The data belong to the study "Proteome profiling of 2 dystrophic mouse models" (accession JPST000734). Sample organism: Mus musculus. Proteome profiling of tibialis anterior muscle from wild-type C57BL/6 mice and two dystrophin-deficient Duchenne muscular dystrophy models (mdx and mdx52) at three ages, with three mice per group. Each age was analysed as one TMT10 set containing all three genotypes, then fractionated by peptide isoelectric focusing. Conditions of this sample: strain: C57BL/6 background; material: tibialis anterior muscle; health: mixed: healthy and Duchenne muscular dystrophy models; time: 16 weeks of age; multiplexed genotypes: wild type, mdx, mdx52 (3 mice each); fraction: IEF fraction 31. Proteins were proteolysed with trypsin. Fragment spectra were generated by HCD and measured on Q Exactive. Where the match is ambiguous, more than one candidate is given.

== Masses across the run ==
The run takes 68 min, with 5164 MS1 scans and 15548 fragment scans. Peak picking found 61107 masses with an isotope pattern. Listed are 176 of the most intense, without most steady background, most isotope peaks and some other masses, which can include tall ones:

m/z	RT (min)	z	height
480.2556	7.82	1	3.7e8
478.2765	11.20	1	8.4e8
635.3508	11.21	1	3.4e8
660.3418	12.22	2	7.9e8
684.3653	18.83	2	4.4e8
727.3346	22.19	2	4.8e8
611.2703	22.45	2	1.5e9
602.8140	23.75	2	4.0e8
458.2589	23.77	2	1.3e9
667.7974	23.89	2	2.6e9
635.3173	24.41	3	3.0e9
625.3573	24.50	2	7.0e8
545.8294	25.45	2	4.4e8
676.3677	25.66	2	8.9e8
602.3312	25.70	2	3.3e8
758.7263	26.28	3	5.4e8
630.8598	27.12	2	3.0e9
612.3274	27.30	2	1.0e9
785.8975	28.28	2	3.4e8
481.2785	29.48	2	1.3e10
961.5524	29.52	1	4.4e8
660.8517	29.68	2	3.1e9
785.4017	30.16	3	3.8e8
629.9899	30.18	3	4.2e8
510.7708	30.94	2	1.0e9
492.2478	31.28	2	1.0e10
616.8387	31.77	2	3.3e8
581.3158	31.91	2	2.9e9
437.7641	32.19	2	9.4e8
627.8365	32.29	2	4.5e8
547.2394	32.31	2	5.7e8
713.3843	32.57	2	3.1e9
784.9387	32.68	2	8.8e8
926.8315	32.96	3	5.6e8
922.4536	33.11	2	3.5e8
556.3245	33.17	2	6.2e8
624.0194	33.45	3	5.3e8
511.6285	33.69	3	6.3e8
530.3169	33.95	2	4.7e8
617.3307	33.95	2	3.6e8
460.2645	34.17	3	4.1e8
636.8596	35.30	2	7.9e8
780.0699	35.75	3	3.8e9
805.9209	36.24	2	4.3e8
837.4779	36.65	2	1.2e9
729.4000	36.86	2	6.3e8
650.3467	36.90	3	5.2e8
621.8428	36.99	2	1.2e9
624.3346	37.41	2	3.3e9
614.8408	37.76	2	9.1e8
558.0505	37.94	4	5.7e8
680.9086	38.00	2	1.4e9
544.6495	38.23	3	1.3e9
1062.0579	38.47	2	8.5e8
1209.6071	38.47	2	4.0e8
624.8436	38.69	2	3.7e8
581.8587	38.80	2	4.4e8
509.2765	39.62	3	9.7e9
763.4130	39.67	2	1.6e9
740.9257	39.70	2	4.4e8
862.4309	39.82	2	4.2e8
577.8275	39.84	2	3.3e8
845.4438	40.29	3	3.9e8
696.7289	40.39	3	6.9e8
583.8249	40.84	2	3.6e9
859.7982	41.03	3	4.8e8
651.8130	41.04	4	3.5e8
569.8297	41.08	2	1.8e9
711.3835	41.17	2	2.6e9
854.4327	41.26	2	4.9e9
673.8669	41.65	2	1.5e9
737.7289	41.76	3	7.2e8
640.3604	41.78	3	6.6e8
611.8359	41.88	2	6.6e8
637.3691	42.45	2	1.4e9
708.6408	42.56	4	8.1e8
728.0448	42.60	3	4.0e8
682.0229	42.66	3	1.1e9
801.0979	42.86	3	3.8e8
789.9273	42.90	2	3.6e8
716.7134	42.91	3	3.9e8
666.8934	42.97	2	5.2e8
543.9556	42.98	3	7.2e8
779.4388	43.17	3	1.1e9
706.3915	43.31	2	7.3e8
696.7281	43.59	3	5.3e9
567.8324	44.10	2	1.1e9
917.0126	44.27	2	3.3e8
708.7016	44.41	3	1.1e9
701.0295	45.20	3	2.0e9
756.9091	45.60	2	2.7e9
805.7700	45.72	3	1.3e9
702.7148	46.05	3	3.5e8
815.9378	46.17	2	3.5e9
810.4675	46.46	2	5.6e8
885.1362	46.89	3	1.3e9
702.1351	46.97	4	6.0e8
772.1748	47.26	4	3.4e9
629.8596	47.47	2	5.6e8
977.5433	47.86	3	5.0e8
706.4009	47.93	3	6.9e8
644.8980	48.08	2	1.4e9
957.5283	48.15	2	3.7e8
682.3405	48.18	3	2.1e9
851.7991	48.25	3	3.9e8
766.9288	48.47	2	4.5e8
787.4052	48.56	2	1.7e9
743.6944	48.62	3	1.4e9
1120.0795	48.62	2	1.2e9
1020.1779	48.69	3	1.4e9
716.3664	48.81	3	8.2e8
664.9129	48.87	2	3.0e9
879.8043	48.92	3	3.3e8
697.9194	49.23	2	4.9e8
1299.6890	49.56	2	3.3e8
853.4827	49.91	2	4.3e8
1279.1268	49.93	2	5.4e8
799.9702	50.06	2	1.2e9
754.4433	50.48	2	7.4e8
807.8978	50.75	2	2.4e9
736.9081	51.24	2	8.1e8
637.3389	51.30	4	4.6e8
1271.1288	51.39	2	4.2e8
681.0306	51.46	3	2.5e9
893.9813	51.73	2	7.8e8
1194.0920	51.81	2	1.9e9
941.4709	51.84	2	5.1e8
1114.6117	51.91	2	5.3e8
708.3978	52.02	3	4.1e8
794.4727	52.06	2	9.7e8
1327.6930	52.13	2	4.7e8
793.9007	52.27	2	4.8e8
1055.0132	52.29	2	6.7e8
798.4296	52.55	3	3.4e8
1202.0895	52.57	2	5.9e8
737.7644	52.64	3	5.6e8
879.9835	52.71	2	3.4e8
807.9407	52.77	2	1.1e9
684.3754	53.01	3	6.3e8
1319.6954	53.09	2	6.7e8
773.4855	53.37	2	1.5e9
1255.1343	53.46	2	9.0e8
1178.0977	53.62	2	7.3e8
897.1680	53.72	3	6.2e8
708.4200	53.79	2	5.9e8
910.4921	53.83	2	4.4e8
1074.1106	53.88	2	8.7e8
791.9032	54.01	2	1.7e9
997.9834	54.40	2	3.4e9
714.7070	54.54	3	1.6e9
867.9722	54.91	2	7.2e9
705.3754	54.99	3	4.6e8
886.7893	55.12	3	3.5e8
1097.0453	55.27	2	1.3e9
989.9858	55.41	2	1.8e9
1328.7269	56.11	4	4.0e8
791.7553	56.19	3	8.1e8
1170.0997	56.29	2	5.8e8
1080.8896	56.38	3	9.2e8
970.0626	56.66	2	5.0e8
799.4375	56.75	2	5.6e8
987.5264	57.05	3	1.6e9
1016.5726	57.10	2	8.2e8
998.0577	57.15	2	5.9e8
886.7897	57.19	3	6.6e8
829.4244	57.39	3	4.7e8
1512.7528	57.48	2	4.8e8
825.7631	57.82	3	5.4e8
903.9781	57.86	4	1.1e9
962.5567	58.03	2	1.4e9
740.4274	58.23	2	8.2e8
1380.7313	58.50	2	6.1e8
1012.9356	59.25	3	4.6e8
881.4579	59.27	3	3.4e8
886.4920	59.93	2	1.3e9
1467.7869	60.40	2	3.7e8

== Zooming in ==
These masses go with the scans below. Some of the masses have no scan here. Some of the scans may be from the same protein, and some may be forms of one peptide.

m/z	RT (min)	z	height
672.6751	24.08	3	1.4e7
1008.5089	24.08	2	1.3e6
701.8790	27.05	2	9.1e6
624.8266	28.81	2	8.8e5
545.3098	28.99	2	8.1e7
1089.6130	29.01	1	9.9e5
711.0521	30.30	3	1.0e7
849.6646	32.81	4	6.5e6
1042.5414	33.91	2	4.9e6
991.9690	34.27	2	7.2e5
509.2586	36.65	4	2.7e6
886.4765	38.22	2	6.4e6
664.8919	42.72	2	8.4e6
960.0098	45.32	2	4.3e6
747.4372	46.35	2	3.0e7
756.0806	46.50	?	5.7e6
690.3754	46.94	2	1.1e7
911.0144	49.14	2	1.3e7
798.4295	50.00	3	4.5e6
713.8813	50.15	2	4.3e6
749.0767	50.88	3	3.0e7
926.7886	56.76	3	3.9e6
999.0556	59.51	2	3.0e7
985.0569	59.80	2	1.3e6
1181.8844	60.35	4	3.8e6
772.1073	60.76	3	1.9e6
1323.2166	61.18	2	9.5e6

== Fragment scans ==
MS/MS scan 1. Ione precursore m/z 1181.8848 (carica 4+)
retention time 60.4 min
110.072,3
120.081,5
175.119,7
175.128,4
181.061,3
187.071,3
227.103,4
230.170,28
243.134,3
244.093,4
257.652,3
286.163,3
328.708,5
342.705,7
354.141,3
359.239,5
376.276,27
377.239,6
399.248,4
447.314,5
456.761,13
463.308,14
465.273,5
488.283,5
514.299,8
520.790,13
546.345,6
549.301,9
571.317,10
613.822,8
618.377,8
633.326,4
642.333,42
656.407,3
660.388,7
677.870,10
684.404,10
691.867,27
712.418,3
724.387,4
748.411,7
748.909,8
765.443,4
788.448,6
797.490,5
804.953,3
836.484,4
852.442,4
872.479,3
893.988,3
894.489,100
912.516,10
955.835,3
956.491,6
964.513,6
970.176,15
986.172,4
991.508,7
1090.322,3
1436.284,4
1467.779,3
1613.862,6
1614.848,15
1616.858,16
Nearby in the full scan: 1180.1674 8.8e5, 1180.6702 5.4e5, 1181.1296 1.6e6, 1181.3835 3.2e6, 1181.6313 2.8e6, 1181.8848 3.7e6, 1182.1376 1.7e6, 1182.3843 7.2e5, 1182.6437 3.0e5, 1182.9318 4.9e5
Peak labels: y1 +K(tmt) at 376.276, y2 +S at 463.308, y4 +NM(ox) at 724.387, y5 +Q at 852.442, y24++ at 1613.862, b1 +(tmt)-F at 377.239, b2 +H at 514.299, b2++ at 257.652, b3 +G at 571.317, b3++ at 286.163, b4 +I at 684.404, b4++ at 342.705, b5 +L at 797.490, b5++ at 399.248, b6 +D at 912.516, b6++ at 456.761, b7++ +Q at 520.790, b8++ +G at 549.301, b9++ +E at 613.822, b10++ +G at 642.333, b11++ +V at 691.867, b12++ +L at 748.411, b13++ +I at 804.953, y3-CH4SO at 546.345, y4-CH4SO at 660.388, y5-CH4SO at 788.448, b10-H2O++ at 633.326, a4 at 656.407, internal GE at 187.071, internal EP at 227.103, internal LE at 243.134, internal DQ at 244.093, Imm-H at 110.072, Imm-F at 120.081, intact tag at 230.170, b12++ 13C at 748.909
Possible identities:
  (tmt)-FHGILDQGEGVLIIFDEPPVDK(tmt)TYEAALETIQNM(ox)SK(tmt) selected as M+3	0.90

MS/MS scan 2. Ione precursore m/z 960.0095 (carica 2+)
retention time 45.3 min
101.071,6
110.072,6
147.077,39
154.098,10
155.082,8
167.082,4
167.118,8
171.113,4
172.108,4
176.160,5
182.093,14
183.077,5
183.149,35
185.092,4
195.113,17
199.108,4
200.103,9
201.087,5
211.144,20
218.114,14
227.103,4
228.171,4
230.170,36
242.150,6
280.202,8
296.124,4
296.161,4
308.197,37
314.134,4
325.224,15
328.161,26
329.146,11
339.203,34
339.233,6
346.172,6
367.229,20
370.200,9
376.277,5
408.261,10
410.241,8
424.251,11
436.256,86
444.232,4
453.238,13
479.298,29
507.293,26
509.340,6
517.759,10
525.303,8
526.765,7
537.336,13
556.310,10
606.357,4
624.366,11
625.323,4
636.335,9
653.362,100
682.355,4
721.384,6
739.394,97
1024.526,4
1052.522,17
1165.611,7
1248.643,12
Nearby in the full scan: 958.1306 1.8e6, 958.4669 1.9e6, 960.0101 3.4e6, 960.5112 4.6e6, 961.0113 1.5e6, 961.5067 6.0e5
Peak labels: y1 +Q at 147.077, y2 +A at 218.114, y3 +Q at 346.172, y5 +PI at 556.310, y6 +P at 653.362, b1 +(tmt)-H at 367.229, b2 +G at 424.251, b3 +L at 537.336, b4 +S at 624.366, b5 +D at 739.394, b8 +PSE at 1052.522, b8++ at 526.765, b9 +I at 1165.611, b11++ +TP at 682.355, y2-H2O at 200.103, y2-NH3 at 201.087, y3-H2O at 328.161, y3-NH3 at 329.146, y6-NH3 at 636.335, b4-H2O at 606.357, b5-H2O at 721.384, b8-H2O++ at 517.759, b10-H2O at 1248.643, a1 at 339.233, a3 at 509.340, a8 at 1024.526, internal PS-H2O at 167.082, internal PP-CO at 167.118, internal GL at 171.113, internal PI-CO at 183.149, internal PS at 185.092, internal PP at 195.113, internal TP at 199.108, internal PI at 211.144, internal IQ at 242.150, internal PSE-H2O at 296.124, internal TPP at 296.161, internal PPI at 308.197, internal PSE at 314.134, internal PIQ at 339.203, internal PIQA at 410.241, internal PPIQ at 436.256, internal PPIQA at 507.293, internal PSEITP at 625.323, Imm-Q at 101.071, Imm-H at 110.072, intact tag at 230.170
Possible identities:
  (tmt)-HGLSDPSEITPPIQAQ	0.99

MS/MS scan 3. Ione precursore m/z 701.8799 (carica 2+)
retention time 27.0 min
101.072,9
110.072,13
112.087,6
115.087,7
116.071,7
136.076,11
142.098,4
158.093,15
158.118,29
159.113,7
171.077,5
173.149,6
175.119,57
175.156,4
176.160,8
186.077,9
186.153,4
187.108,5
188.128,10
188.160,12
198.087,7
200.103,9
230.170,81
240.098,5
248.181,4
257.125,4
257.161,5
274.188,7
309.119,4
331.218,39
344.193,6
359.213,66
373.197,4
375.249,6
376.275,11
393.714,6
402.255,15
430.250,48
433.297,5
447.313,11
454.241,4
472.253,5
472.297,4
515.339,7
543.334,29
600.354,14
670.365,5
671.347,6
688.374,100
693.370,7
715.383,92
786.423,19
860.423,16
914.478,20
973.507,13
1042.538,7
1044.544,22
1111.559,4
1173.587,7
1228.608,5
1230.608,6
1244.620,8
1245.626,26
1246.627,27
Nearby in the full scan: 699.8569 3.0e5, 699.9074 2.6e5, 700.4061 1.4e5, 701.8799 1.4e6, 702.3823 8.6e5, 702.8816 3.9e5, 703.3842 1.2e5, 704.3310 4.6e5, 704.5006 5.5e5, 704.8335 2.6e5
Peak labels: y1 +R at 175.119, y2 +V at 274.188, y6 at 688.374, y8 +GD at 860.423, y9 +L at 973.507, y10 +A at 1044.544, b1 +(tmt)-E at 359.213, b2 +A at 430.250, b3 +L at 543.334, b4 +G at 600.354, b5 +D at 715.383, b6 +A at 786.423, b7 +Q at 914.478, b8 +Q at 1042.538, y1-NH3 at 158.093, y2-NH3 at 257.161, y3-NH3 at 344.193, y4-NH3 at 472.253, y6-H2O at 670.365, y6-NH3 at 671.347, b9-H2O at 1111.559, a1 at 331.218, a2 at 402.255, a3 at 515.339, prec-NH3++ at 693.370, internal SV-CO at 159.113, internal SV at 187.108, internal AQ at 200.103, internal QQ at 257.125, Imm-Q at 101.072, Imm-R-NH3 at 112.087, intact tag at 230.170
Possible identities:
  (tmt)-EALGDAQQSVR	0.99

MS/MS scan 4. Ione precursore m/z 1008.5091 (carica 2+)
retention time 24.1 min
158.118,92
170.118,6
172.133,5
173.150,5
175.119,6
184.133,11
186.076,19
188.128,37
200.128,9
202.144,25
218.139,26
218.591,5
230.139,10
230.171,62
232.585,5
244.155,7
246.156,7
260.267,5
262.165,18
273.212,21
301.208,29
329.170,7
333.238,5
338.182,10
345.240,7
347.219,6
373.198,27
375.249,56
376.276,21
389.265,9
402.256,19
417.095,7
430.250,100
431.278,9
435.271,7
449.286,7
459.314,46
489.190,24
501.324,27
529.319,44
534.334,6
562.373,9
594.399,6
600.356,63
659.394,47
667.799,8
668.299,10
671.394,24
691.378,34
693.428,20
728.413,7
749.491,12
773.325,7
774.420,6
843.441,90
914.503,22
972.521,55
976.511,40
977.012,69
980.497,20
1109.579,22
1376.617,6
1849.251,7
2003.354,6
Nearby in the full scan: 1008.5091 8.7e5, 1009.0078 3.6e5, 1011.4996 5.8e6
Peak labels: y1 +K(tmt) at 376.276, b1 +(tmt)-A at 301.208, b2 +E at 430.250, b3 +V at 529.319, b4 +A at 600.356, b5 +A at 671.394, b6 +G at 728.413, b7 +D at 843.441, b8 +H at 980.497, y2-CH4SO at 459.314, y4-CH4SO at 659.394, y5-CH4SO at 774.420, y7-CH4SO at 972.521, y8-CH4SO at 1109.579, a1 at 273.212, a2 at 402.256, a3 at 501.324, prec-CH4SO++ at 976.511, intact tag at 230.171, prec-CH4SO++ 13C at 977.012
Possible identities:
  (tmt)-AEVAAGDHPTDAEM(ox)K(tmt)	0.99

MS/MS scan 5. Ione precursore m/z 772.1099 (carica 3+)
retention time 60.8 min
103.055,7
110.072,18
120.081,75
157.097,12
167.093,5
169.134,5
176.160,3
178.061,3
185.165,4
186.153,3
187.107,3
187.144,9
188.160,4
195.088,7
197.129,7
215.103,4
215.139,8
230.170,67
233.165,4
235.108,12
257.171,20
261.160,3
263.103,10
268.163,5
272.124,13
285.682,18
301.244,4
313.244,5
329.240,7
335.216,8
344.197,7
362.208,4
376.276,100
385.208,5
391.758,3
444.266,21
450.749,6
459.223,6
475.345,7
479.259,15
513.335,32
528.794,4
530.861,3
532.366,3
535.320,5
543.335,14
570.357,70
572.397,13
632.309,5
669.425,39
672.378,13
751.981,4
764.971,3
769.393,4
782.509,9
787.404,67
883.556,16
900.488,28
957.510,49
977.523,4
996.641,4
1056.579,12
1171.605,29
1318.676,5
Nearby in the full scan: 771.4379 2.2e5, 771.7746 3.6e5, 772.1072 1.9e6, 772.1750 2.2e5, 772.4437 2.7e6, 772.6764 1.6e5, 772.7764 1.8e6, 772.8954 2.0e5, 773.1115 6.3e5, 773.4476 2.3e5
Peak labels: y1 +K(tmt) at 376.276, y2 +H at 513.335, y2++ at 257.171, y3 +G at 570.357, y3++ at 285.682, y4 +V at 669.425, y4++ at 335.216, y5 +I at 782.509, y5++ at 391.758, y6 +T at 883.556, y7 +L at 996.641, b1 +(tmt)-V at 329.240, b2 +D at 444.266, b3 +V at 543.335, b4 +E at 672.378, b5 +D at 787.404, b6 +L at 900.488, b7 +G at 957.510, b8 +V at 1056.579, b9 +D at 1171.605, b10 +F at 1318.676, b5-H2O at 769.393, a1 at 301.244, internal GV at 157.097, internal GH-CO at 167.093, internal DV-CO at 187.107, internal LT-CO at 187.144, internal GH at 195.088, internal LT-H2O at 197.129, internal DV at 215.103, internal LT at 215.139, internal FL-CO at 233.165, internal DF-CO at 235.108, internal FL at 261.160, internal DF at 263.103, internal GVD at 272.124, internal FLT-H2O at 344.197, internal FLT at 362.208, internal DLGV at 385.208, Imm-H at 110.072, Imm-F at 120.081, intact tag at 230.170
Possible identities:
  (tmt)-VDVEDLGVDFLTIVGHK(tmt)	0.99

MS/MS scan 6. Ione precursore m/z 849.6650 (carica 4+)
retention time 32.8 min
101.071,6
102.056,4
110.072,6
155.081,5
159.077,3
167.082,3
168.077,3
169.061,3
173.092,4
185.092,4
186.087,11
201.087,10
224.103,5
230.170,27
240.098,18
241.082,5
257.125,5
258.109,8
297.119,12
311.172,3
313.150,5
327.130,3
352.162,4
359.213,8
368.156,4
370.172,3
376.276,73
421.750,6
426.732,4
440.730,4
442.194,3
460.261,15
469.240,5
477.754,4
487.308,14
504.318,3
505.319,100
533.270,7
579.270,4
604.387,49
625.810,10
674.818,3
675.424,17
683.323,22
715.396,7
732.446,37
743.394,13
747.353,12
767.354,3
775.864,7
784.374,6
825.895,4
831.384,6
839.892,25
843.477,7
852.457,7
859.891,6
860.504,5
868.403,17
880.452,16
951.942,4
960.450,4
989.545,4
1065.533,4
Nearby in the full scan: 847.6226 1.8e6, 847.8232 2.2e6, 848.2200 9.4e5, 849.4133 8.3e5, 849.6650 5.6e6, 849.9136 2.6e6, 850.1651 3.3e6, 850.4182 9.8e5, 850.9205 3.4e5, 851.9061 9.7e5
Peak labels: y1 +K(tmt) at 376.276, y2 +E at 505.319, y3 +V at 604.387, y4 +A at 675.424, y5 +G at 732.446, y6 +Q at 860.504, y7 +E at 989.545, b1 +(tmt)-E at 359.213, b2 +T at 460.261, b4 +PW at 743.394, b5 +H at 880.452, b5++ at 440.730, b6++ +G at 469.240, b7 +Q at 1065.533, b7++ at 533.270, b9++ +GQ at 625.810, b10++ +D at 683.323, b11++ +Q at 747.353, b12++ +G at 775.864, b13++ +Q at 839.892, b14++ +G at 868.403, b16++ +PS at 960.450, y2-H2O at 487.308, y6-NH3 at 843.477, y6-H2O++ at 421.750, b12-NH3++ at 767.354, b13-NH3++ at 831.384, b14-NH3++ at 859.891, a4 at 715.396, a5 at 852.457, internal GP at 155.081, internal SA at 159.077, internal PS-H2O at 167.082, internal AE-CO at 173.092, internal PS at 185.092, internal GQ at 186.087, internal AE at 201.087, internal QE-H2O at 240.098, internal QGA at 257.125, internal QE at 258.109, internal PSQ at 313.150, internal QGPS at 370.172, internal PSQE at 442.194, Imm-Q at 101.071, Imm-E at 102.056, Imm-H at 110.072, intact tag at 230.170
Possible identities:
  (tmt)-ETPWHGQGQDQGQGPSQESAAEQGAVEK(tmt) selected as M+1	0.99

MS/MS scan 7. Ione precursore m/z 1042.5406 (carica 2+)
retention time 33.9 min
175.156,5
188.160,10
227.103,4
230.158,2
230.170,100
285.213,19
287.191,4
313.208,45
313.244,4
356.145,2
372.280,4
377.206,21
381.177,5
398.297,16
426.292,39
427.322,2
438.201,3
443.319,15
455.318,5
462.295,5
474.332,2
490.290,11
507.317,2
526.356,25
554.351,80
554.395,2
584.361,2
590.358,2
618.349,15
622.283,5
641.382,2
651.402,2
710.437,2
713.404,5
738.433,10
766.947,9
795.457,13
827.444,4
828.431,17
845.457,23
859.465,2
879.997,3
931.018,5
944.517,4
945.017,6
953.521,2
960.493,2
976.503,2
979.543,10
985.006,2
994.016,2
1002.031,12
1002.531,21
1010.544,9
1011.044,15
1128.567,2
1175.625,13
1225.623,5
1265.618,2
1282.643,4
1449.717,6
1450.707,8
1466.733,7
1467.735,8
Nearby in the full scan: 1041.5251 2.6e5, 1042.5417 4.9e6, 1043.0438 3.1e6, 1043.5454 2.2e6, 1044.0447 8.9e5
Peak labels: y5 at 845.457, y6 +D at 960.493, y8 +PA at 1128.567, y9 +P at 1225.623, y10 +G at 1282.643, y12 +PS at 1466.733, b1 +(tmt)-M(ox) at 377.206, b2 +L at 490.290, b3 +Q at 618.349, b6 +PSG at 859.465, b14++ at 976.503, y5-H2O at 827.444, y5-NH3 at 828.431, y10-NH3 at 1265.618, y12-NH3 at 1449.717, b2-CH4SO at 426.292, b3-CH4SO at 554.351, b4-CH4SO at 651.402, b5-CH4SO at 738.433, b6-CH4SO at 795.457, b10-CH4SO at 1175.625, a2 at 462.295, a3 at 590.358, prec-CH4SO++ at 1010.544, intact tag at 230.170, prec-CH4SO++ 13C at 1011.044, y12 13C at 1467.735
Possible identities:
  (tmt)-M(ox)LQPSGPPADK(tmt)PEEN	0.98

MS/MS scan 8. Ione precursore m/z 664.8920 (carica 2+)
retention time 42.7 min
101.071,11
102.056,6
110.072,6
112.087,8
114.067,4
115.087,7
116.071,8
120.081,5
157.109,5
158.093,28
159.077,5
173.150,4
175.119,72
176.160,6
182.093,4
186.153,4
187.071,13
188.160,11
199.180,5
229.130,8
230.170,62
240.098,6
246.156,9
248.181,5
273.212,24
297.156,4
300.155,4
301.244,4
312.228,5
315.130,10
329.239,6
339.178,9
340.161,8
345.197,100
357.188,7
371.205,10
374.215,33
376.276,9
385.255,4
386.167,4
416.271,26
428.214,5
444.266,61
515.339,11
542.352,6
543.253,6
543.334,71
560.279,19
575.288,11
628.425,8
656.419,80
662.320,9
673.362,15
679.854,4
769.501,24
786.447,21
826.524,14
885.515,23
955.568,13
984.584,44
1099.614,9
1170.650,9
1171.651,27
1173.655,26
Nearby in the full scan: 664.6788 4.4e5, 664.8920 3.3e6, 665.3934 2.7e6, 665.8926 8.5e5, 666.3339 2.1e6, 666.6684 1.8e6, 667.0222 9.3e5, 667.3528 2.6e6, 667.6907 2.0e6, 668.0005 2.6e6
Peak labels: y1 +R at 175.119, y2 +A at 246.156, y3 +Q at 374.215, y5 +GE at 560.279, y6 +I at 673.362, y7 +L at 786.447, y8 +V at 885.515, y9 +V at 984.584, b1 +(tmt)-D at 345.197, b2 +V at 444.266, b3 +V at 543.334, b4 +L at 656.419, b5 +I at 769.501, b6 +G at 826.524, b7 +E at 955.568, y1-H2O at 157.109, y1-NH3 at 158.093, y2-NH3 at 229.130, y3-NH3 at 357.188, y5-NH3 at 543.253, a2 at 416.271, a3 at 515.339, a4 at 628.425, internal GE-CO at 159.077, internal GE at 187.071, internal IGE at 300.155, internal VVL at 312.228, internal GEQ at 315.130, internal GEQA at 386.167, internal IGEQ at 428.214, Imm-Q at 101.071, Imm-E at 102.056, Imm-R-NH3 at 112.087, intact tag at 230.170
Possible identities:
  (tmt)-DVVLIGEQAR	0.99

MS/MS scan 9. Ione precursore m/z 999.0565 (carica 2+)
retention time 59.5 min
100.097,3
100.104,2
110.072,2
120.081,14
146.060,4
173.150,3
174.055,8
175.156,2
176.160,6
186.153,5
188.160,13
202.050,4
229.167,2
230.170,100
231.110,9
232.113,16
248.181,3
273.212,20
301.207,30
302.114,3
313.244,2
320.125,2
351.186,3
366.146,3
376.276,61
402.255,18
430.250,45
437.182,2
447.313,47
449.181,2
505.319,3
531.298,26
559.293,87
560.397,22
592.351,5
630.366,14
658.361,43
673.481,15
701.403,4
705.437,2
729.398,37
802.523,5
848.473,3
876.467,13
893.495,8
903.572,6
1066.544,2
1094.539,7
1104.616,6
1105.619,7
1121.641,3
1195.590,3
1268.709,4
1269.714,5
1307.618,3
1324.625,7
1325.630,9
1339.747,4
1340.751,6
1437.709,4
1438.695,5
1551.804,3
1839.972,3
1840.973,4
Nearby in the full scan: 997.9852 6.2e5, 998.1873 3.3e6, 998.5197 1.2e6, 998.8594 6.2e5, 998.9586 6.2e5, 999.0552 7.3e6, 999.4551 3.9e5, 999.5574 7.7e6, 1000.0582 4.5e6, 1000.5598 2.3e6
Peak labels: y1 +K(tmt) at 376.276, y2 +A at 447.313, y3 +L at 560.397, y4 +L at 673.481, y5 +E at 802.523, y6 +T at 903.572, y7 +W(diox) at 1121.641, y8 +F at 1268.709, y9 +A at 1339.747, b1 +(tmt)-A at 301.207, b2 +E at 430.250, b3 +E at 559.293, b4 +V at 658.361, b5 +A at 729.398, b6 +F at 876.467, b7 +W(diox) at 1094.539, b8 +T at 1195.590, b9 +E at 1324.625, b10 +L at 1437.709, y7-NH3 at 1104.616, a1 at 273.212, a2 at 402.255, a3 at 531.298, a4 at 630.366, a5 at 701.403, a6 at 848.473, a7 at 1066.544, internal W(diox)T-H2O at 302.114, internal W(diox)T at 320.125, internal FW(diox) at 366.146, internal AFW(diox) at 437.182, Imm-F at 120.081, intact tag at 230.170, y7-NH3 13C at 1105.619, y8 13C at 1269.714, b9 13C at 1325.630, y9 13C at 1340.751
Possible identities:
  (tmt)-AEEVAFW(diox)TELLAK(tmt)	0.90

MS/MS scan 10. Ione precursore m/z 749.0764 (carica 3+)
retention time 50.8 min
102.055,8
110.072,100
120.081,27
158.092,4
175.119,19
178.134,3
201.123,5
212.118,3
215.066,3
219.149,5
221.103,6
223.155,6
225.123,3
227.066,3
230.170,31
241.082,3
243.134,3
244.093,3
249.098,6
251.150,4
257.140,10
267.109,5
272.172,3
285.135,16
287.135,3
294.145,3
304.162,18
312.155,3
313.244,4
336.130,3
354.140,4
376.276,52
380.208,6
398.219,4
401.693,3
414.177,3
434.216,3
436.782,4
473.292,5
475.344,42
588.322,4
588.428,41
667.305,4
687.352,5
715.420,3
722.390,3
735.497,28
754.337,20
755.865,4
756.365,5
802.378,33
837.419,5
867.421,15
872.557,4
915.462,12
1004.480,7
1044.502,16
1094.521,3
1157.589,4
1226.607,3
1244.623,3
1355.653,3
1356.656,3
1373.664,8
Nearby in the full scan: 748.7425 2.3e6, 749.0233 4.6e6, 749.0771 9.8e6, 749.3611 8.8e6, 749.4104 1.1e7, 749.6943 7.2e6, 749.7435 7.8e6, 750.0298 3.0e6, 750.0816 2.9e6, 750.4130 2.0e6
Peak labels: y1 +K(tmt) at 376.276, y2 +V at 475.344, y3 +L at 588.428, y4 +F at 735.497, y5 +H at 872.557, y5++ at 436.782, b3 +(tmt)-NDK(succ) at 687.352, b4 +D at 802.378, b4++ at 401.693, b5 +I at 915.462, b6 +E at 1044.502, b7 +L at 1157.589, b8 +S at 1244.623, b9 +E at 1373.664, b10++ +H at 755.865, b8-H2O at 1226.607, b9-H2O at 1355.653, internal LS at 201.123, internal IE-H2O at 225.123, internal IE at 243.134, internal EH-H2O at 249.098, internal HF-CO at 257.140, internal EH at 267.109, internal HF at 285.135, internal SEH-H2O at 336.130, internal SEH at 354.140, internal HFL at 398.219, internal EHF at 414.177, Imm-E at 102.055, Imm-H at 110.072, Imm-F at 120.081, intact tag at 230.170, b10++ 13C at 756.365, b9-H2O 13C at 1356.656
Possible identities:
  (tmt)-NDK(succ)DIELSEHFLVK(tmt)	0.90

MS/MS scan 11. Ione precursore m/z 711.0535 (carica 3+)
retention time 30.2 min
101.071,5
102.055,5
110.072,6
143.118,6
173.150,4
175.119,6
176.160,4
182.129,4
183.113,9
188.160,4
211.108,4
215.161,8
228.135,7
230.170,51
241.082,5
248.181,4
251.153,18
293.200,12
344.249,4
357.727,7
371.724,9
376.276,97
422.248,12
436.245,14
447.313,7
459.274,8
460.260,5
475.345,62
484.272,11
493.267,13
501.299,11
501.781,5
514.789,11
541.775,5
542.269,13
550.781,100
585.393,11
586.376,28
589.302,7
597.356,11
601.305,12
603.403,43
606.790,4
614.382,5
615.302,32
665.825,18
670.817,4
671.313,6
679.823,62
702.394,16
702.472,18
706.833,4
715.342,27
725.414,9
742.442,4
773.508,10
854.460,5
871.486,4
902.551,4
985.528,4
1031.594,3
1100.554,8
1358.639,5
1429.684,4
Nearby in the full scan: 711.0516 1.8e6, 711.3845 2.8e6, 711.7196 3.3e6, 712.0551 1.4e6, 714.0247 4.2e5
Peak labels: y1 +K(tmt) at 376.276, y2 +V at 475.345, y3 +Q at 603.403, y4 +V at 702.472, y5 +A at 773.508, y6 +E at 902.551, y7 +E at 1031.594, b2 +(tmt)-RD at 501.299, b2++ at 251.153, b3 +I at 614.382, b4 +Q at 742.442, b4++ at 371.724, b5 +E at 871.486, b5++ at 436.245, b6 +N at 985.528, b6++ at 493.267, b7 +D at 1100.554, b7++ at 550.781, b8++ +E at 615.302, b9 +E at 1358.639, b9++ at 679.823, b10 +A at 1429.684, b10++ at 715.342, y3-H2O at 585.393, b2-NH3 at 484.272, b3-NH3 at 597.356, b4-NH3 at 725.414, b5-NH3 at 854.460, b7-H2O++ at 541.775, b7-NH3++ at 542.269, b8-NH3++ at 606.790, b9-H2O++ at 670.817, b9-NH3++ at 671.313, b10-NH3++ at 706.833, internal VQ at 228.135, Imm-Q at 101.071, Imm-E at 102.055, intact tag at 230.170
Possible identities:
  (tmt)-RDIQENDEEAVQVK(tmt)	0.99

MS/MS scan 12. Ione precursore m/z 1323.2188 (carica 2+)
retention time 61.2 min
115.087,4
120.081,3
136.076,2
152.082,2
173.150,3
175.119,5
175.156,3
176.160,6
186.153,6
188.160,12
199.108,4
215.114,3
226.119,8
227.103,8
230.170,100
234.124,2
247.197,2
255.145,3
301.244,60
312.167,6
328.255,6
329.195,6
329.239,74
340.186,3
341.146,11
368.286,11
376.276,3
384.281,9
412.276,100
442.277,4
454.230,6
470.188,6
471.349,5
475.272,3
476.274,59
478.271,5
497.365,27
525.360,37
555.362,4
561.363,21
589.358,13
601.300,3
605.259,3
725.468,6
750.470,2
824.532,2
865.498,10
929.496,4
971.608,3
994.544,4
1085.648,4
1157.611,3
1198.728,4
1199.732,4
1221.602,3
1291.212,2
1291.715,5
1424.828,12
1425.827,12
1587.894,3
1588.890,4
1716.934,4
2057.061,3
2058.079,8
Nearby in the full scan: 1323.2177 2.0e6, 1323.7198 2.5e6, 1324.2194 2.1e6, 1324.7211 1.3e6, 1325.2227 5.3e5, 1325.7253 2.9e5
Peak labels: y1 +R at 175.119, y3 +GP at 329.195, y4 +I at 442.277, y5 +L at 555.362, y7 +GL at 725.468, y8 +V at 824.532, y9 +F at 971.608, y10 +N at 1085.648, y11 +I at 1198.728, y13 +PE at 1424.828, y14 +Y at 1587.894, y15 +E at 1716.934, y18 +PQD at 2057.061, b1 +(tmt)-V at 329.239, b2 +M(ox) at 476.274, b3 +I at 589.358, b6 +PQD at 929.496, b8 +EY at 1221.602, y2-NH3 at 255.145, y3-NH3 at 312.167, b2-CH4SO at 412.276, b3-CH4SO at 525.360, b5-CH4SO at 750.470, b6-CH4SO at 865.498, b7-CH4SO at 994.544, b8-CH4SO at 1157.611, a1 at 301.244, a3 at 561.363, prec-CH4SO++ at 1291.212, internal PE-CO at 199.108, internal PQ at 226.119, internal PE at 227.103, internal PEI at 340.186, internal PQD at 341.146, internal IPQD at 454.230, internal PQDE at 470.188, internal PEINF at 601.300, Imm-F at 120.081, Imm-Y at 136.076, intact tag at 230.170, y11 13C at 1199.732, prec-CH4SO++ 13C at 1291.715, y13 13C at 1425.827, y14 13C at 1588.890
Possible identities:
  (tmt)-VM(ox)IPQDEYPEINFVGLLIGPR	0.99

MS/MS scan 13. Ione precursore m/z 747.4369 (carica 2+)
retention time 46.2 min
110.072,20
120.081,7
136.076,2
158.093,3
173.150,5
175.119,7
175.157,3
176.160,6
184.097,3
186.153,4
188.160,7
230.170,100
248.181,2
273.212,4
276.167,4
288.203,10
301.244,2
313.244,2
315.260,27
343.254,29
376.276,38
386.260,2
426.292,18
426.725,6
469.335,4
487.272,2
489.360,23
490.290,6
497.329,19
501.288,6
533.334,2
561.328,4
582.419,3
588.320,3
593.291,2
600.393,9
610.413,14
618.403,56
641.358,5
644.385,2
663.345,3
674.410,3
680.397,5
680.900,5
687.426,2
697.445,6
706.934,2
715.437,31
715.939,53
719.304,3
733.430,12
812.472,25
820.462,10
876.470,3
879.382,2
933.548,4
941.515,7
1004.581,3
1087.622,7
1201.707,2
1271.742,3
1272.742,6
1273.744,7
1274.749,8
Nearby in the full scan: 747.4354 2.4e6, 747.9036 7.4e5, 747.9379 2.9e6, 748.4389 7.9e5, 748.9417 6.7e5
Peak labels: y1 +K(tmt) at 376.276, y2 +I at 489.360, y3 +E at 618.403, y4 +N(deam) at 733.430, y5 +S at 820.462, y6 +L at 933.548, y7 +A at 1004.581, b1 +(tmt)-L at 343.254, b2 +M(ox) at 490.290, b3 +A at 561.328, b4 +L at 674.410, b6 +SN(deam) at 876.470, y3-H2O at 600.393, y8-CH4SO at 1087.622, b2-CH4SO at 426.292, b3-CH4SO at 497.329, b4-CH4SO at 610.413, b5-CH4SO at 697.445, b6-CH4SO at 812.472, b7-CH4SO at 941.515, a1 at 315.260, a3 at 533.334, prec-CH4SO++ at 715.437, intact tag at 230.170, prec-CH4SO++ 13C at 715.939
Possible identities:
  (tmt)-LM(ox)ALSN(deam)EIK(tmt)	0.99

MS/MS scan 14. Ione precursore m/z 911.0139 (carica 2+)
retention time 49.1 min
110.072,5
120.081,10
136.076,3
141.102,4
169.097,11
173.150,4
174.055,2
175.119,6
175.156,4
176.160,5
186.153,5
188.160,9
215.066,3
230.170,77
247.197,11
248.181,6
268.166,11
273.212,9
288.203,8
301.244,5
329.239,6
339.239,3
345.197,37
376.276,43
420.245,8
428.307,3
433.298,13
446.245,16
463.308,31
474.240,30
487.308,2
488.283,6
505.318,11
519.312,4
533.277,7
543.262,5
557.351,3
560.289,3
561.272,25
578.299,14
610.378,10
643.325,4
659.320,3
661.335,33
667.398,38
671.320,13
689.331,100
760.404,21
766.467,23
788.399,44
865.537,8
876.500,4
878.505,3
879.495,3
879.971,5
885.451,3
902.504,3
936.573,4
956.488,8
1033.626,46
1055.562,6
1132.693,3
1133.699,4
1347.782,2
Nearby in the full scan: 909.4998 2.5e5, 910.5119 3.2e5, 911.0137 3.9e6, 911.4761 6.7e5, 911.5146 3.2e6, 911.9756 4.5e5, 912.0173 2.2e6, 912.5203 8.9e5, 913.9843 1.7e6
Peak labels: y1 +K(tmt) at 376.276, y2 +S at 463.308, y3 +F at 610.378, y4 +G at 667.398, y5 +V at 766.467, y6 +V at 865.537, y7 +A at 936.573, y8 +P at 1033.626, y9 +V at 1132.693, y11 +SQ at 1347.782, b1 +(tmt)-D at 345.197, b2 +E at 474.240, b3 +S at 561.272, b4 +Q at 689.331, b5 +V at 788.399, b6 +P at 885.451, b7 +A at 956.488, b8 +V at 1055.562, b3-H2O at 543.262, b4-H2O at 671.320, a2 at 446.245, a3 at 533.277, a4 at 661.335, a5 at 760.404, prec-NH3++ at 902.504, internal PA-CO at 141.102, internal PA at 169.097, internal VPA at 268.166, Imm-F at 120.081, intact tag at 230.170, y9 13C at 1133.699
Possible identities:
  (tmt)-DESQVPAVVGFSK(tmt)	0.99

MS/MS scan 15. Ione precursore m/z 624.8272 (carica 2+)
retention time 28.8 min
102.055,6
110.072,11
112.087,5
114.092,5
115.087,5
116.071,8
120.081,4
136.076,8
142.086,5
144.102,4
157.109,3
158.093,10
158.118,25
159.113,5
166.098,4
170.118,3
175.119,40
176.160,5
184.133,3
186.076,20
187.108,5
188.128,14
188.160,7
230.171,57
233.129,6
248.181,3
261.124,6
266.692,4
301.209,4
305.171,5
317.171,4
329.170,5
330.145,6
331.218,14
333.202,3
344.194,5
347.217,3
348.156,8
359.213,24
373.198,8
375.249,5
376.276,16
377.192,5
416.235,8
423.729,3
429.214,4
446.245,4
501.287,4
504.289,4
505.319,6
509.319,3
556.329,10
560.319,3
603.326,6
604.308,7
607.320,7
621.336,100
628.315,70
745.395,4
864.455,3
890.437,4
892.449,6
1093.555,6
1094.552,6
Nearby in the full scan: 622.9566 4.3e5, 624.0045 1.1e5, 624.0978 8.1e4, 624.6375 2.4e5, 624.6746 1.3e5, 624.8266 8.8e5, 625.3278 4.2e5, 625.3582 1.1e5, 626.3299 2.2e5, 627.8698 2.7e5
Peak labels: y1 +R at 175.119, y5 at 621.336, y8 +GPD at 890.437, b1 +(tmt)-E at 359.213, b2 +G at 416.235, b4 +PD at 628.315, y1-H2O at 157.109, y1-NH3 at 158.093, y3-NH3 at 344.194, y5-H2O at 603.326, y5-NH3 at 604.308, a1 at 331.218, internal SV-CO at 159.113, internal SV at 187.108, internal PY-CO at 233.129, internal PY at 261.124, internal PYS-H2O at 330.145, internal PYS at 348.156, Imm-E at 102.055, Imm-R-NH3 at 112.087, Imm-Y at 136.076, intact tag at 230.171
Possible identities:
  (tmt)-EGPDPYSVR	0.95

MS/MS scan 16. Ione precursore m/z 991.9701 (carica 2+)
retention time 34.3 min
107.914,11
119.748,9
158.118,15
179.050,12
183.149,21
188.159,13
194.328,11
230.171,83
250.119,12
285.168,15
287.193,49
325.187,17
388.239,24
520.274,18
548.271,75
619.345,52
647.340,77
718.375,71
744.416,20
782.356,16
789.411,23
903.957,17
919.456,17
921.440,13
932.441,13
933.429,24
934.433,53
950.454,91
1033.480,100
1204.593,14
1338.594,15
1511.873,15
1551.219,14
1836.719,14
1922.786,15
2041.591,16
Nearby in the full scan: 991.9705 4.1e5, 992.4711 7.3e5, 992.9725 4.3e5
Peak labels: y1 +C(cam) at 179.050, y7 at 950.454, b1 +(tmt)-G at 287.193, b2 +T at 388.239, b3 +C(cam) at 548.271, b4 +V at 647.340, b5 +A at 718.375, b6 +A at 789.411, b8 +ED at 1033.480, y7-NH3 at 933.429, a3 at 520.274, a4 at 619.345, internal QR at 285.168, internal PIN at 325.187, intact tag at 230.171
Possible identities:
  (tmt)-GTC(cam)VAAEDQRPINYC(cam)	0.99

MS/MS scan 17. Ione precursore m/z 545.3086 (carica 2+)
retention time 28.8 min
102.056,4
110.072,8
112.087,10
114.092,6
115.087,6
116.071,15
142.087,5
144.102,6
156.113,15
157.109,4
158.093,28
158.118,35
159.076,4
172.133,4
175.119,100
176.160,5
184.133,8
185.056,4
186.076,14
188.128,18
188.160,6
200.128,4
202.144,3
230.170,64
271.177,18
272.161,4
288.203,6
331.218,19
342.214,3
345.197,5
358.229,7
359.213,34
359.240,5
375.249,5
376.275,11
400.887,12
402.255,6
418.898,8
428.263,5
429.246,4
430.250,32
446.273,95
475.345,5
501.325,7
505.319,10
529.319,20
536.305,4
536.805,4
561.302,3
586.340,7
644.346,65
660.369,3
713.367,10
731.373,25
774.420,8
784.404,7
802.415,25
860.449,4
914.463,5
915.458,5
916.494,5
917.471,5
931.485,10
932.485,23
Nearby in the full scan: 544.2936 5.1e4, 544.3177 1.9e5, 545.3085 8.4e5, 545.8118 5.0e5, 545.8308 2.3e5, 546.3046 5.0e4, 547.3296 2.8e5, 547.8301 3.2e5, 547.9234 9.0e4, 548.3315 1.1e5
Peak labels: y1 +R at 175.119, y2 +L at 288.203, y3 +A at 359.240, y4 +S at 446.273, y5 +D at 561.302, y6 +V at 660.369, b1 +(tmt)-E at 359.213, b2 +A at 430.250, b3 +V at 529.319, b4 +D at 644.346, b5 +S at 731.373, b6 +A at 802.415, y1-H2O at 157.109, y1-NH3 at 158.093, y2-NH3 at 271.177, y3-NH3 at 342.214, y4-H2O at 428.263, y4-NH3 at 429.246, b5-H2O at 713.367, b6-H2O at 784.404, a1 at 331.218, a2 at 402.255, a3 at 501.325, a6 at 774.420, prec-H2O++ at 536.305, internal SA at 159.076, internal SAL at 272.161, Imm-E at 102.056, Imm-R-NH3 at 112.087, intact tag at 230.170, prec-H2O++ 13C at 536.805
Possible identities:
  (tmt)-EAVDSALR	0.99

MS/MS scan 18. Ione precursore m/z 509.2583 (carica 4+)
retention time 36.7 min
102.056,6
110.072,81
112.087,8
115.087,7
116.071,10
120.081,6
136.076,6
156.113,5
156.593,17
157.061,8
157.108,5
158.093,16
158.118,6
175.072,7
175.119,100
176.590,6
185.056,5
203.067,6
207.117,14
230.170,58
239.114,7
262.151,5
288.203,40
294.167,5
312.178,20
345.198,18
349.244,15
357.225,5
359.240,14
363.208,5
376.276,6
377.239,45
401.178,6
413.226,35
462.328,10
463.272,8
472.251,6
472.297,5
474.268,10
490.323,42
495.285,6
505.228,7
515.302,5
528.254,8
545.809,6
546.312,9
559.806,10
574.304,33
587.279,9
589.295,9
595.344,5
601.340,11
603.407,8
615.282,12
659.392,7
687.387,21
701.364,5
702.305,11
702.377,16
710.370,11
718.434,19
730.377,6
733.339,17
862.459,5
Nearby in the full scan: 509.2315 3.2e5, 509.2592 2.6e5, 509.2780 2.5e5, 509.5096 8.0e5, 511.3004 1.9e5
Peak labels: y1 +R at 175.119, y2 +H at 312.178, y2++ at 156.593, y3 +T at 413.226, y3++ at 207.117, y4 +D at 528.254, y5 +S at 615.282, b1 +(tmt)-F at 377.239, b2 +I at 490.323, b3 +I at 603.407, b4 +N(deam) at 718.434, b6++ +DR at 495.285, b7++ +E at 559.806, b10++ +VSD at 710.370, y1-H2O at 157.108, y1-NH3 at 158.093, y2-H2O at 294.167, b10-H2O++ at 701.364, a1 at 349.244, a2 at 462.328, internal SD-CO at 175.072, internal SD-H2O at 185.056, internal SD at 203.067, internal TH at 239.114, internal DRE at 401.178, internal REVS at 472.251, Imm-E at 102.056, Imm-H at 110.072, Imm-R-NH3 at 112.087, Imm-F at 120.081, intact tag at 230.170
Possible identities:
  (tmt)-FIIN(deam)DREVSDSDTHR	0.98

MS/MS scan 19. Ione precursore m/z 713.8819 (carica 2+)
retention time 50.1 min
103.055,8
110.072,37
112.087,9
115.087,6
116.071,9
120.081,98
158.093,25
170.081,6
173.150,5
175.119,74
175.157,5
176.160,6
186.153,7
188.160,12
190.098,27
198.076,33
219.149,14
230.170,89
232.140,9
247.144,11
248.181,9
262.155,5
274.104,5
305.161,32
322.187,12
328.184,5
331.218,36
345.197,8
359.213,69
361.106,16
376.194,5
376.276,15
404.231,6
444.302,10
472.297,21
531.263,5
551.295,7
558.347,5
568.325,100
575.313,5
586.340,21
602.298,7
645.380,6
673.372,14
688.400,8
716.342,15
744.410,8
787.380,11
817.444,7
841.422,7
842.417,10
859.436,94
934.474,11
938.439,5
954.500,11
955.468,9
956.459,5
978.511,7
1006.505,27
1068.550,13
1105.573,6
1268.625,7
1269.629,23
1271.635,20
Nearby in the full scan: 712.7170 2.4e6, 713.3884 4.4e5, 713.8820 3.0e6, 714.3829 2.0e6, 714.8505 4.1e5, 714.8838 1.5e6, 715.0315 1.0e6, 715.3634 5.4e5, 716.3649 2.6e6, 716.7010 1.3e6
Peak labels: y1 +R at 175.119, y2 +F at 322.187, y4 +FV at 568.325, y7 +SAD at 841.422, y8 +N at 955.468, y9 +I at 1068.550, b1 +(tmt)-E at 359.213, b2 +I at 472.297, b3 +N at 586.340, b4 +S at 673.372, b5 +A at 744.410, b6 +D at 859.436, b7 +F at 1006.505, b8 +V at 1105.573, y1-NH3 at 158.093, y2-NH3 at 305.161, y3-NH3 at 404.231, y4-NH3 at 551.295, y8-NH3 at 938.439, b6-NH3 at 842.417, a1 at 331.218, a2 at 444.302, a3 at 558.347, a4 at 645.380, a7 at 978.511, internal FV-CO at 219.149, internal FV at 247.144, internal SAD at 274.104, Imm-R-NH3 at 112.087, Imm-F at 120.081, intact tag at 230.170
Possible identities:
  (tmt)-EINSADFVFR	0.99

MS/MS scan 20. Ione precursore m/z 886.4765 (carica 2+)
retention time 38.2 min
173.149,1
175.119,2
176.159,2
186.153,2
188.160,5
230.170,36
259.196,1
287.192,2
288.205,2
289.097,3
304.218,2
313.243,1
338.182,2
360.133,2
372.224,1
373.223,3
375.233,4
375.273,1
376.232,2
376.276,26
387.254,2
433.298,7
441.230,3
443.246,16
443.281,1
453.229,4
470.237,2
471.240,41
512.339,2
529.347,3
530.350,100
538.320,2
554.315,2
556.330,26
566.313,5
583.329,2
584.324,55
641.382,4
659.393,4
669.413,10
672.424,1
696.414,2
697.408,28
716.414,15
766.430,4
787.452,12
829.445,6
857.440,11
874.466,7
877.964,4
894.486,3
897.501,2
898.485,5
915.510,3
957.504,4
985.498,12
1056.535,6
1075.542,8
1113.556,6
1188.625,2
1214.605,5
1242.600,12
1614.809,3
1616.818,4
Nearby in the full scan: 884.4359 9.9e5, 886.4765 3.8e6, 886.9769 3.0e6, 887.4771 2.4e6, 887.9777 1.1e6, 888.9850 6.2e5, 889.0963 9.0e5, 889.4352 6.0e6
Peak labels: y1 +K(tmt) at 376.276, y2 +G at 433.298, y3 +P at 530.350, y4 +E at 659.393, y5 +G at 716.414, y6 +A at 787.452, y7 +Q at 915.510, y8 +C(cam) at 1075.542, y9 +I at 1188.625, b3 +(tmt)-D(-h2o)GS at 471.240, b4 +L at 584.324, b5 +I at 697.408, b6 +C(cam) at 857.440, b7 +Q at 985.498, b8 +A at 1056.535, b9 +G at 1113.556, b10 +E at 1242.600, y3-H2O at 512.339, y4-H2O at 641.382, y7-H2O at 897.501, y7-NH3 at 898.485, b3-H2O at 453.229, b4-H2O at 566.313, a3 at 443.246, a4 at 556.330, a5 at 669.413, a6 at 829.445, a7 at 957.504, a10 at 1214.605, prec-NH3++ at 877.964, internal C(cam)Q at 289.097, internal C(cam)QA at 360.133, intact tag at 230.170
Possible identities:
  (tmt)-D(-h2o)GSLIC(cam)QAGEPGK(tmt)	0.70
  (tmt)-DGS(-h2o)LIC(cam)QAGEPGK(tmt)	0.20
Too few site-determining ions to place the modification firmly.

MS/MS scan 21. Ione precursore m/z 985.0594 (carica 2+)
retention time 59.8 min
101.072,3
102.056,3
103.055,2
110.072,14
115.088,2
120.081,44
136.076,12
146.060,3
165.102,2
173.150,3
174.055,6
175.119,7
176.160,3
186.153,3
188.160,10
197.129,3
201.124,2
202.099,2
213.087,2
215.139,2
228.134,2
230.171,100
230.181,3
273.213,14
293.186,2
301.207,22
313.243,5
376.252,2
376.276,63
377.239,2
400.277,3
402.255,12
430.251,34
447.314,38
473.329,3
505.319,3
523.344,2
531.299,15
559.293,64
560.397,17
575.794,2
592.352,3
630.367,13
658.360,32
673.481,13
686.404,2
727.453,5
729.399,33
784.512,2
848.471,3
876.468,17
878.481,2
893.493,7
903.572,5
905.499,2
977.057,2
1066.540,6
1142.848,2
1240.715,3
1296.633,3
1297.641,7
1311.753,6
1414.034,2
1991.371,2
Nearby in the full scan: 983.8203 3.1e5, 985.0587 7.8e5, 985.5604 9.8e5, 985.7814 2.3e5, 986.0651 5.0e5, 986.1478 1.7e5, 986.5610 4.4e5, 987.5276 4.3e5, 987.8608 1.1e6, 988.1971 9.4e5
Compared with scan 9, the neutral mass is about 27.99 Da lighter. Shared peaks include that scan's b4, b5, b6, y1, y2, y3, y4 and y6. Shifted by that mass: scan 9's b7 to 1066.540, b9 to 1296.633, y8 to 1240.715, y9 to 1311.753.
Peak labels: y1 +K(tmt) at 376.276, y2 +A at 447.314, y3 +L at 560.397, y4 +L at 673.481, y6 +TE at 903.572, y8 +FW(kyn) at 1240.715, y9 +A at 1311.753, b1 +(tmt)-A at 301.207, b2 +E at 430.251, b3 +E at 559.293, b4 +V at 658.360, b5 +A at 729.399, b6 +F at 876.468, b7 +W(kyn) at 1066.540, b9 +TE at 1296.633, y5-H2O at 784.512, a1 at 273.213, a2 at 402.255, a3 at 531.299, a4 at 630.367, a6 at 848.471, Imm-E at 102.056, Imm-F at 120.081, intact tag at 230.171
Possible identities:
  (tmt)-AEEVAFW(kyn)TELLAK(tmt)	0.90

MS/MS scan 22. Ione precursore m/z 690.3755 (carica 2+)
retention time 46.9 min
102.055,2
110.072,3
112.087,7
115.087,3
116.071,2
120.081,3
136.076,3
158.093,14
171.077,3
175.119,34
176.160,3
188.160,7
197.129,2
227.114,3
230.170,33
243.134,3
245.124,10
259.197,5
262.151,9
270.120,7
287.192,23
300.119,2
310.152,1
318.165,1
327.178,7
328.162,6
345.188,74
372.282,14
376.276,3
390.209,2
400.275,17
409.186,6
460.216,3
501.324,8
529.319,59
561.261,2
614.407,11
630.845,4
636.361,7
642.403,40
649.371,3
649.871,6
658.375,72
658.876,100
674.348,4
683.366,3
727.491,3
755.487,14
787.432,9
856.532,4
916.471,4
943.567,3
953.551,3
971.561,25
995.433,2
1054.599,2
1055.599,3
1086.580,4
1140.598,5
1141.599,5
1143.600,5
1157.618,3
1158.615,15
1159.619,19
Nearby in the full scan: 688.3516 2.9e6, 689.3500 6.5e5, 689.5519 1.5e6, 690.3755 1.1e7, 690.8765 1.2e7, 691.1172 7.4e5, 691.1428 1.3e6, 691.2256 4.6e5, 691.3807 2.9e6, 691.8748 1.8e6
Peak labels: y1 +R at 175.119, y2 +S at 262.151, y3 +M(ox) at 409.186, b1 +(tmt)-G at 287.192, b2 +L at 400.275, b3 +E at 529.319, b4 +I at 642.403, b5 +L at 755.487, b6 +T at 856.532, b7 +D at 971.561, y1-NH3 at 158.093, y2-NH3 at 245.124, y3-CH4SO at 345.188, y4-CH4SO at 460.216, y5-CH4SO at 561.261, y6-CH4SO at 674.348, y7-CH4SO at 787.432, y8-CH4SO at 916.471, b7-H2O at 953.551, b8-CH4SO at 1054.599, a1 at 259.197, a2 at 372.282, a3 at 501.324, a4 at 614.407, a5 at 727.491, a7 at 943.567, prec-CH4SO++ at 658.375, Imm-E at 102.055, Imm-R-NH3 at 112.087, intact tag at 230.170, prec-CH4SO++ 13C at 658.876
Possible identities:
  (tmt)-GLEILTDM(ox)SR	0.99

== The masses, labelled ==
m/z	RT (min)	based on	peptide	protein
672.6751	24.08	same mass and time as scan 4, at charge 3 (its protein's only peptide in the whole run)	(tmt)-AEVAAGDHPTDAEM(ox)K(tmt)	Fkbp4 (rests on one peptide)
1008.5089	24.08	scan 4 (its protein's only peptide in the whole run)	(tmt)-AEVAAGDHPTDAEM(ox)K(tmt)	Fkbp4 (rests on one peptide)
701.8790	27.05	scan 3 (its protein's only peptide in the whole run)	(tmt)-EALGDAQQSVR	Dnajc7 (rests on one peptide)
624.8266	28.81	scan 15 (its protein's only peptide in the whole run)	(tmt)-EGPDPYSVR	Zbtb47 (rests on one peptide)
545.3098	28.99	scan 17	(tmt)-EAVDSALR	Sptb
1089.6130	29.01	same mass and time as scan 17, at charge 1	(tmt)-EAVDSALR	Sptb
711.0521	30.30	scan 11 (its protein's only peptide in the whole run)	(tmt)-RDIQENDEEAVQVK(tmt)	Psmd11 (rests on one peptide)
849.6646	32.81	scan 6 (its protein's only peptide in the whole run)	(tmt)-ETPWHGQGQDQGQGPSQESAAEQGAVEK(tmt) selected as M+1	Sypl2 (rests on one peptide)
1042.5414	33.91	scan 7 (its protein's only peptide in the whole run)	(tmt)-M(ox)LQPSGPPADK(tmt)PEEN	Sf3b5 (rests on one peptide)
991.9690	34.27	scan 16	(tmt)-GTC(cam)VAAEDQRPINYC(cam)	Nid1
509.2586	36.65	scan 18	(tmt)-FIIN(deam)DREVSDSDTHR	Myom2
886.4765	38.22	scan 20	(tmt)-D(-h2o)GSLIC(cam)QAGEPGK(tmt) (site uncertain)	Myom2
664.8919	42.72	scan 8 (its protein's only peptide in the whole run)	(tmt)-DVVLIGEQAR	Gucy1a1 (rests on one peptide)
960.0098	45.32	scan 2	(tmt)-HGLSDPSEITPPIQAQ	Myom2
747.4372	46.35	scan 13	(tmt)-LM(ox)ALSN(deam)EIK(tmt)	Myom2
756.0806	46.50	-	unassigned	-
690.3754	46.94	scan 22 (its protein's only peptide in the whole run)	(tmt)-GLEILTDM(ox)SR	Cct4 (rests on one peptide)
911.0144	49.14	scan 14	(tmt)-DESQVPAVVGFSK(tmt)	Nid1
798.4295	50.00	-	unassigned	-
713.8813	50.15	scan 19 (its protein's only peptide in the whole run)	(tmt)-EINSADFVFR	St8sia5 (rests on one peptide)
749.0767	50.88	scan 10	(tmt)-NDK(succ)DIELSEHFLVK(tmt)	Myom2
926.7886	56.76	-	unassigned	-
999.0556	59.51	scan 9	(tmt)-AEEVAFW(diox)TELLAK(tmt)	Ces1c
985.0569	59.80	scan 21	(tmt)-AEEVAFW(kyn)TELLAK(tmt)	Ces1c
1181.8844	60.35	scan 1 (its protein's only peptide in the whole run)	(tmt)-FHGILDQGEGVLIIFDEPPVDK(tmt)TYEAALETIQNM(ox)SK(tmt) selected as M+3	Psmd11 (rests on one peptide)
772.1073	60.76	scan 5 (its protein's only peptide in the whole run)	(tmt)-VDVEDLGVDFLTIVGHK(tmt)	Scly (rests on one peptide)
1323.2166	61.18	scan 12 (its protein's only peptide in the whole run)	(tmt)-VM(ox)IPQDEYPEINFVGLLIGPR	Sf1 (rests on one peptide)

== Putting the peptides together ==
- Scans 1 and 11: 2 peptides of 26S proteasome non-ATPase regulatory subunit 11 (Psmd11, Q8BG32). These scans cover residues 33-46 and 374-409 of its 422 residues.
- Scans 2, 10, 13, 18 and 20: 5 peptides of Myomesin 2 (Myom2, Q14BI5). These scans cover residues 190-202, 591-606, 1004-1012, 1049-1063 and 1381-1394 of its 1463 residues.
- Scans 14 and 16: 2 peptides of Nidogen-1 (Nid1, P10493). These scans cover residues 211-223 and 746-760 of its 1245 residues.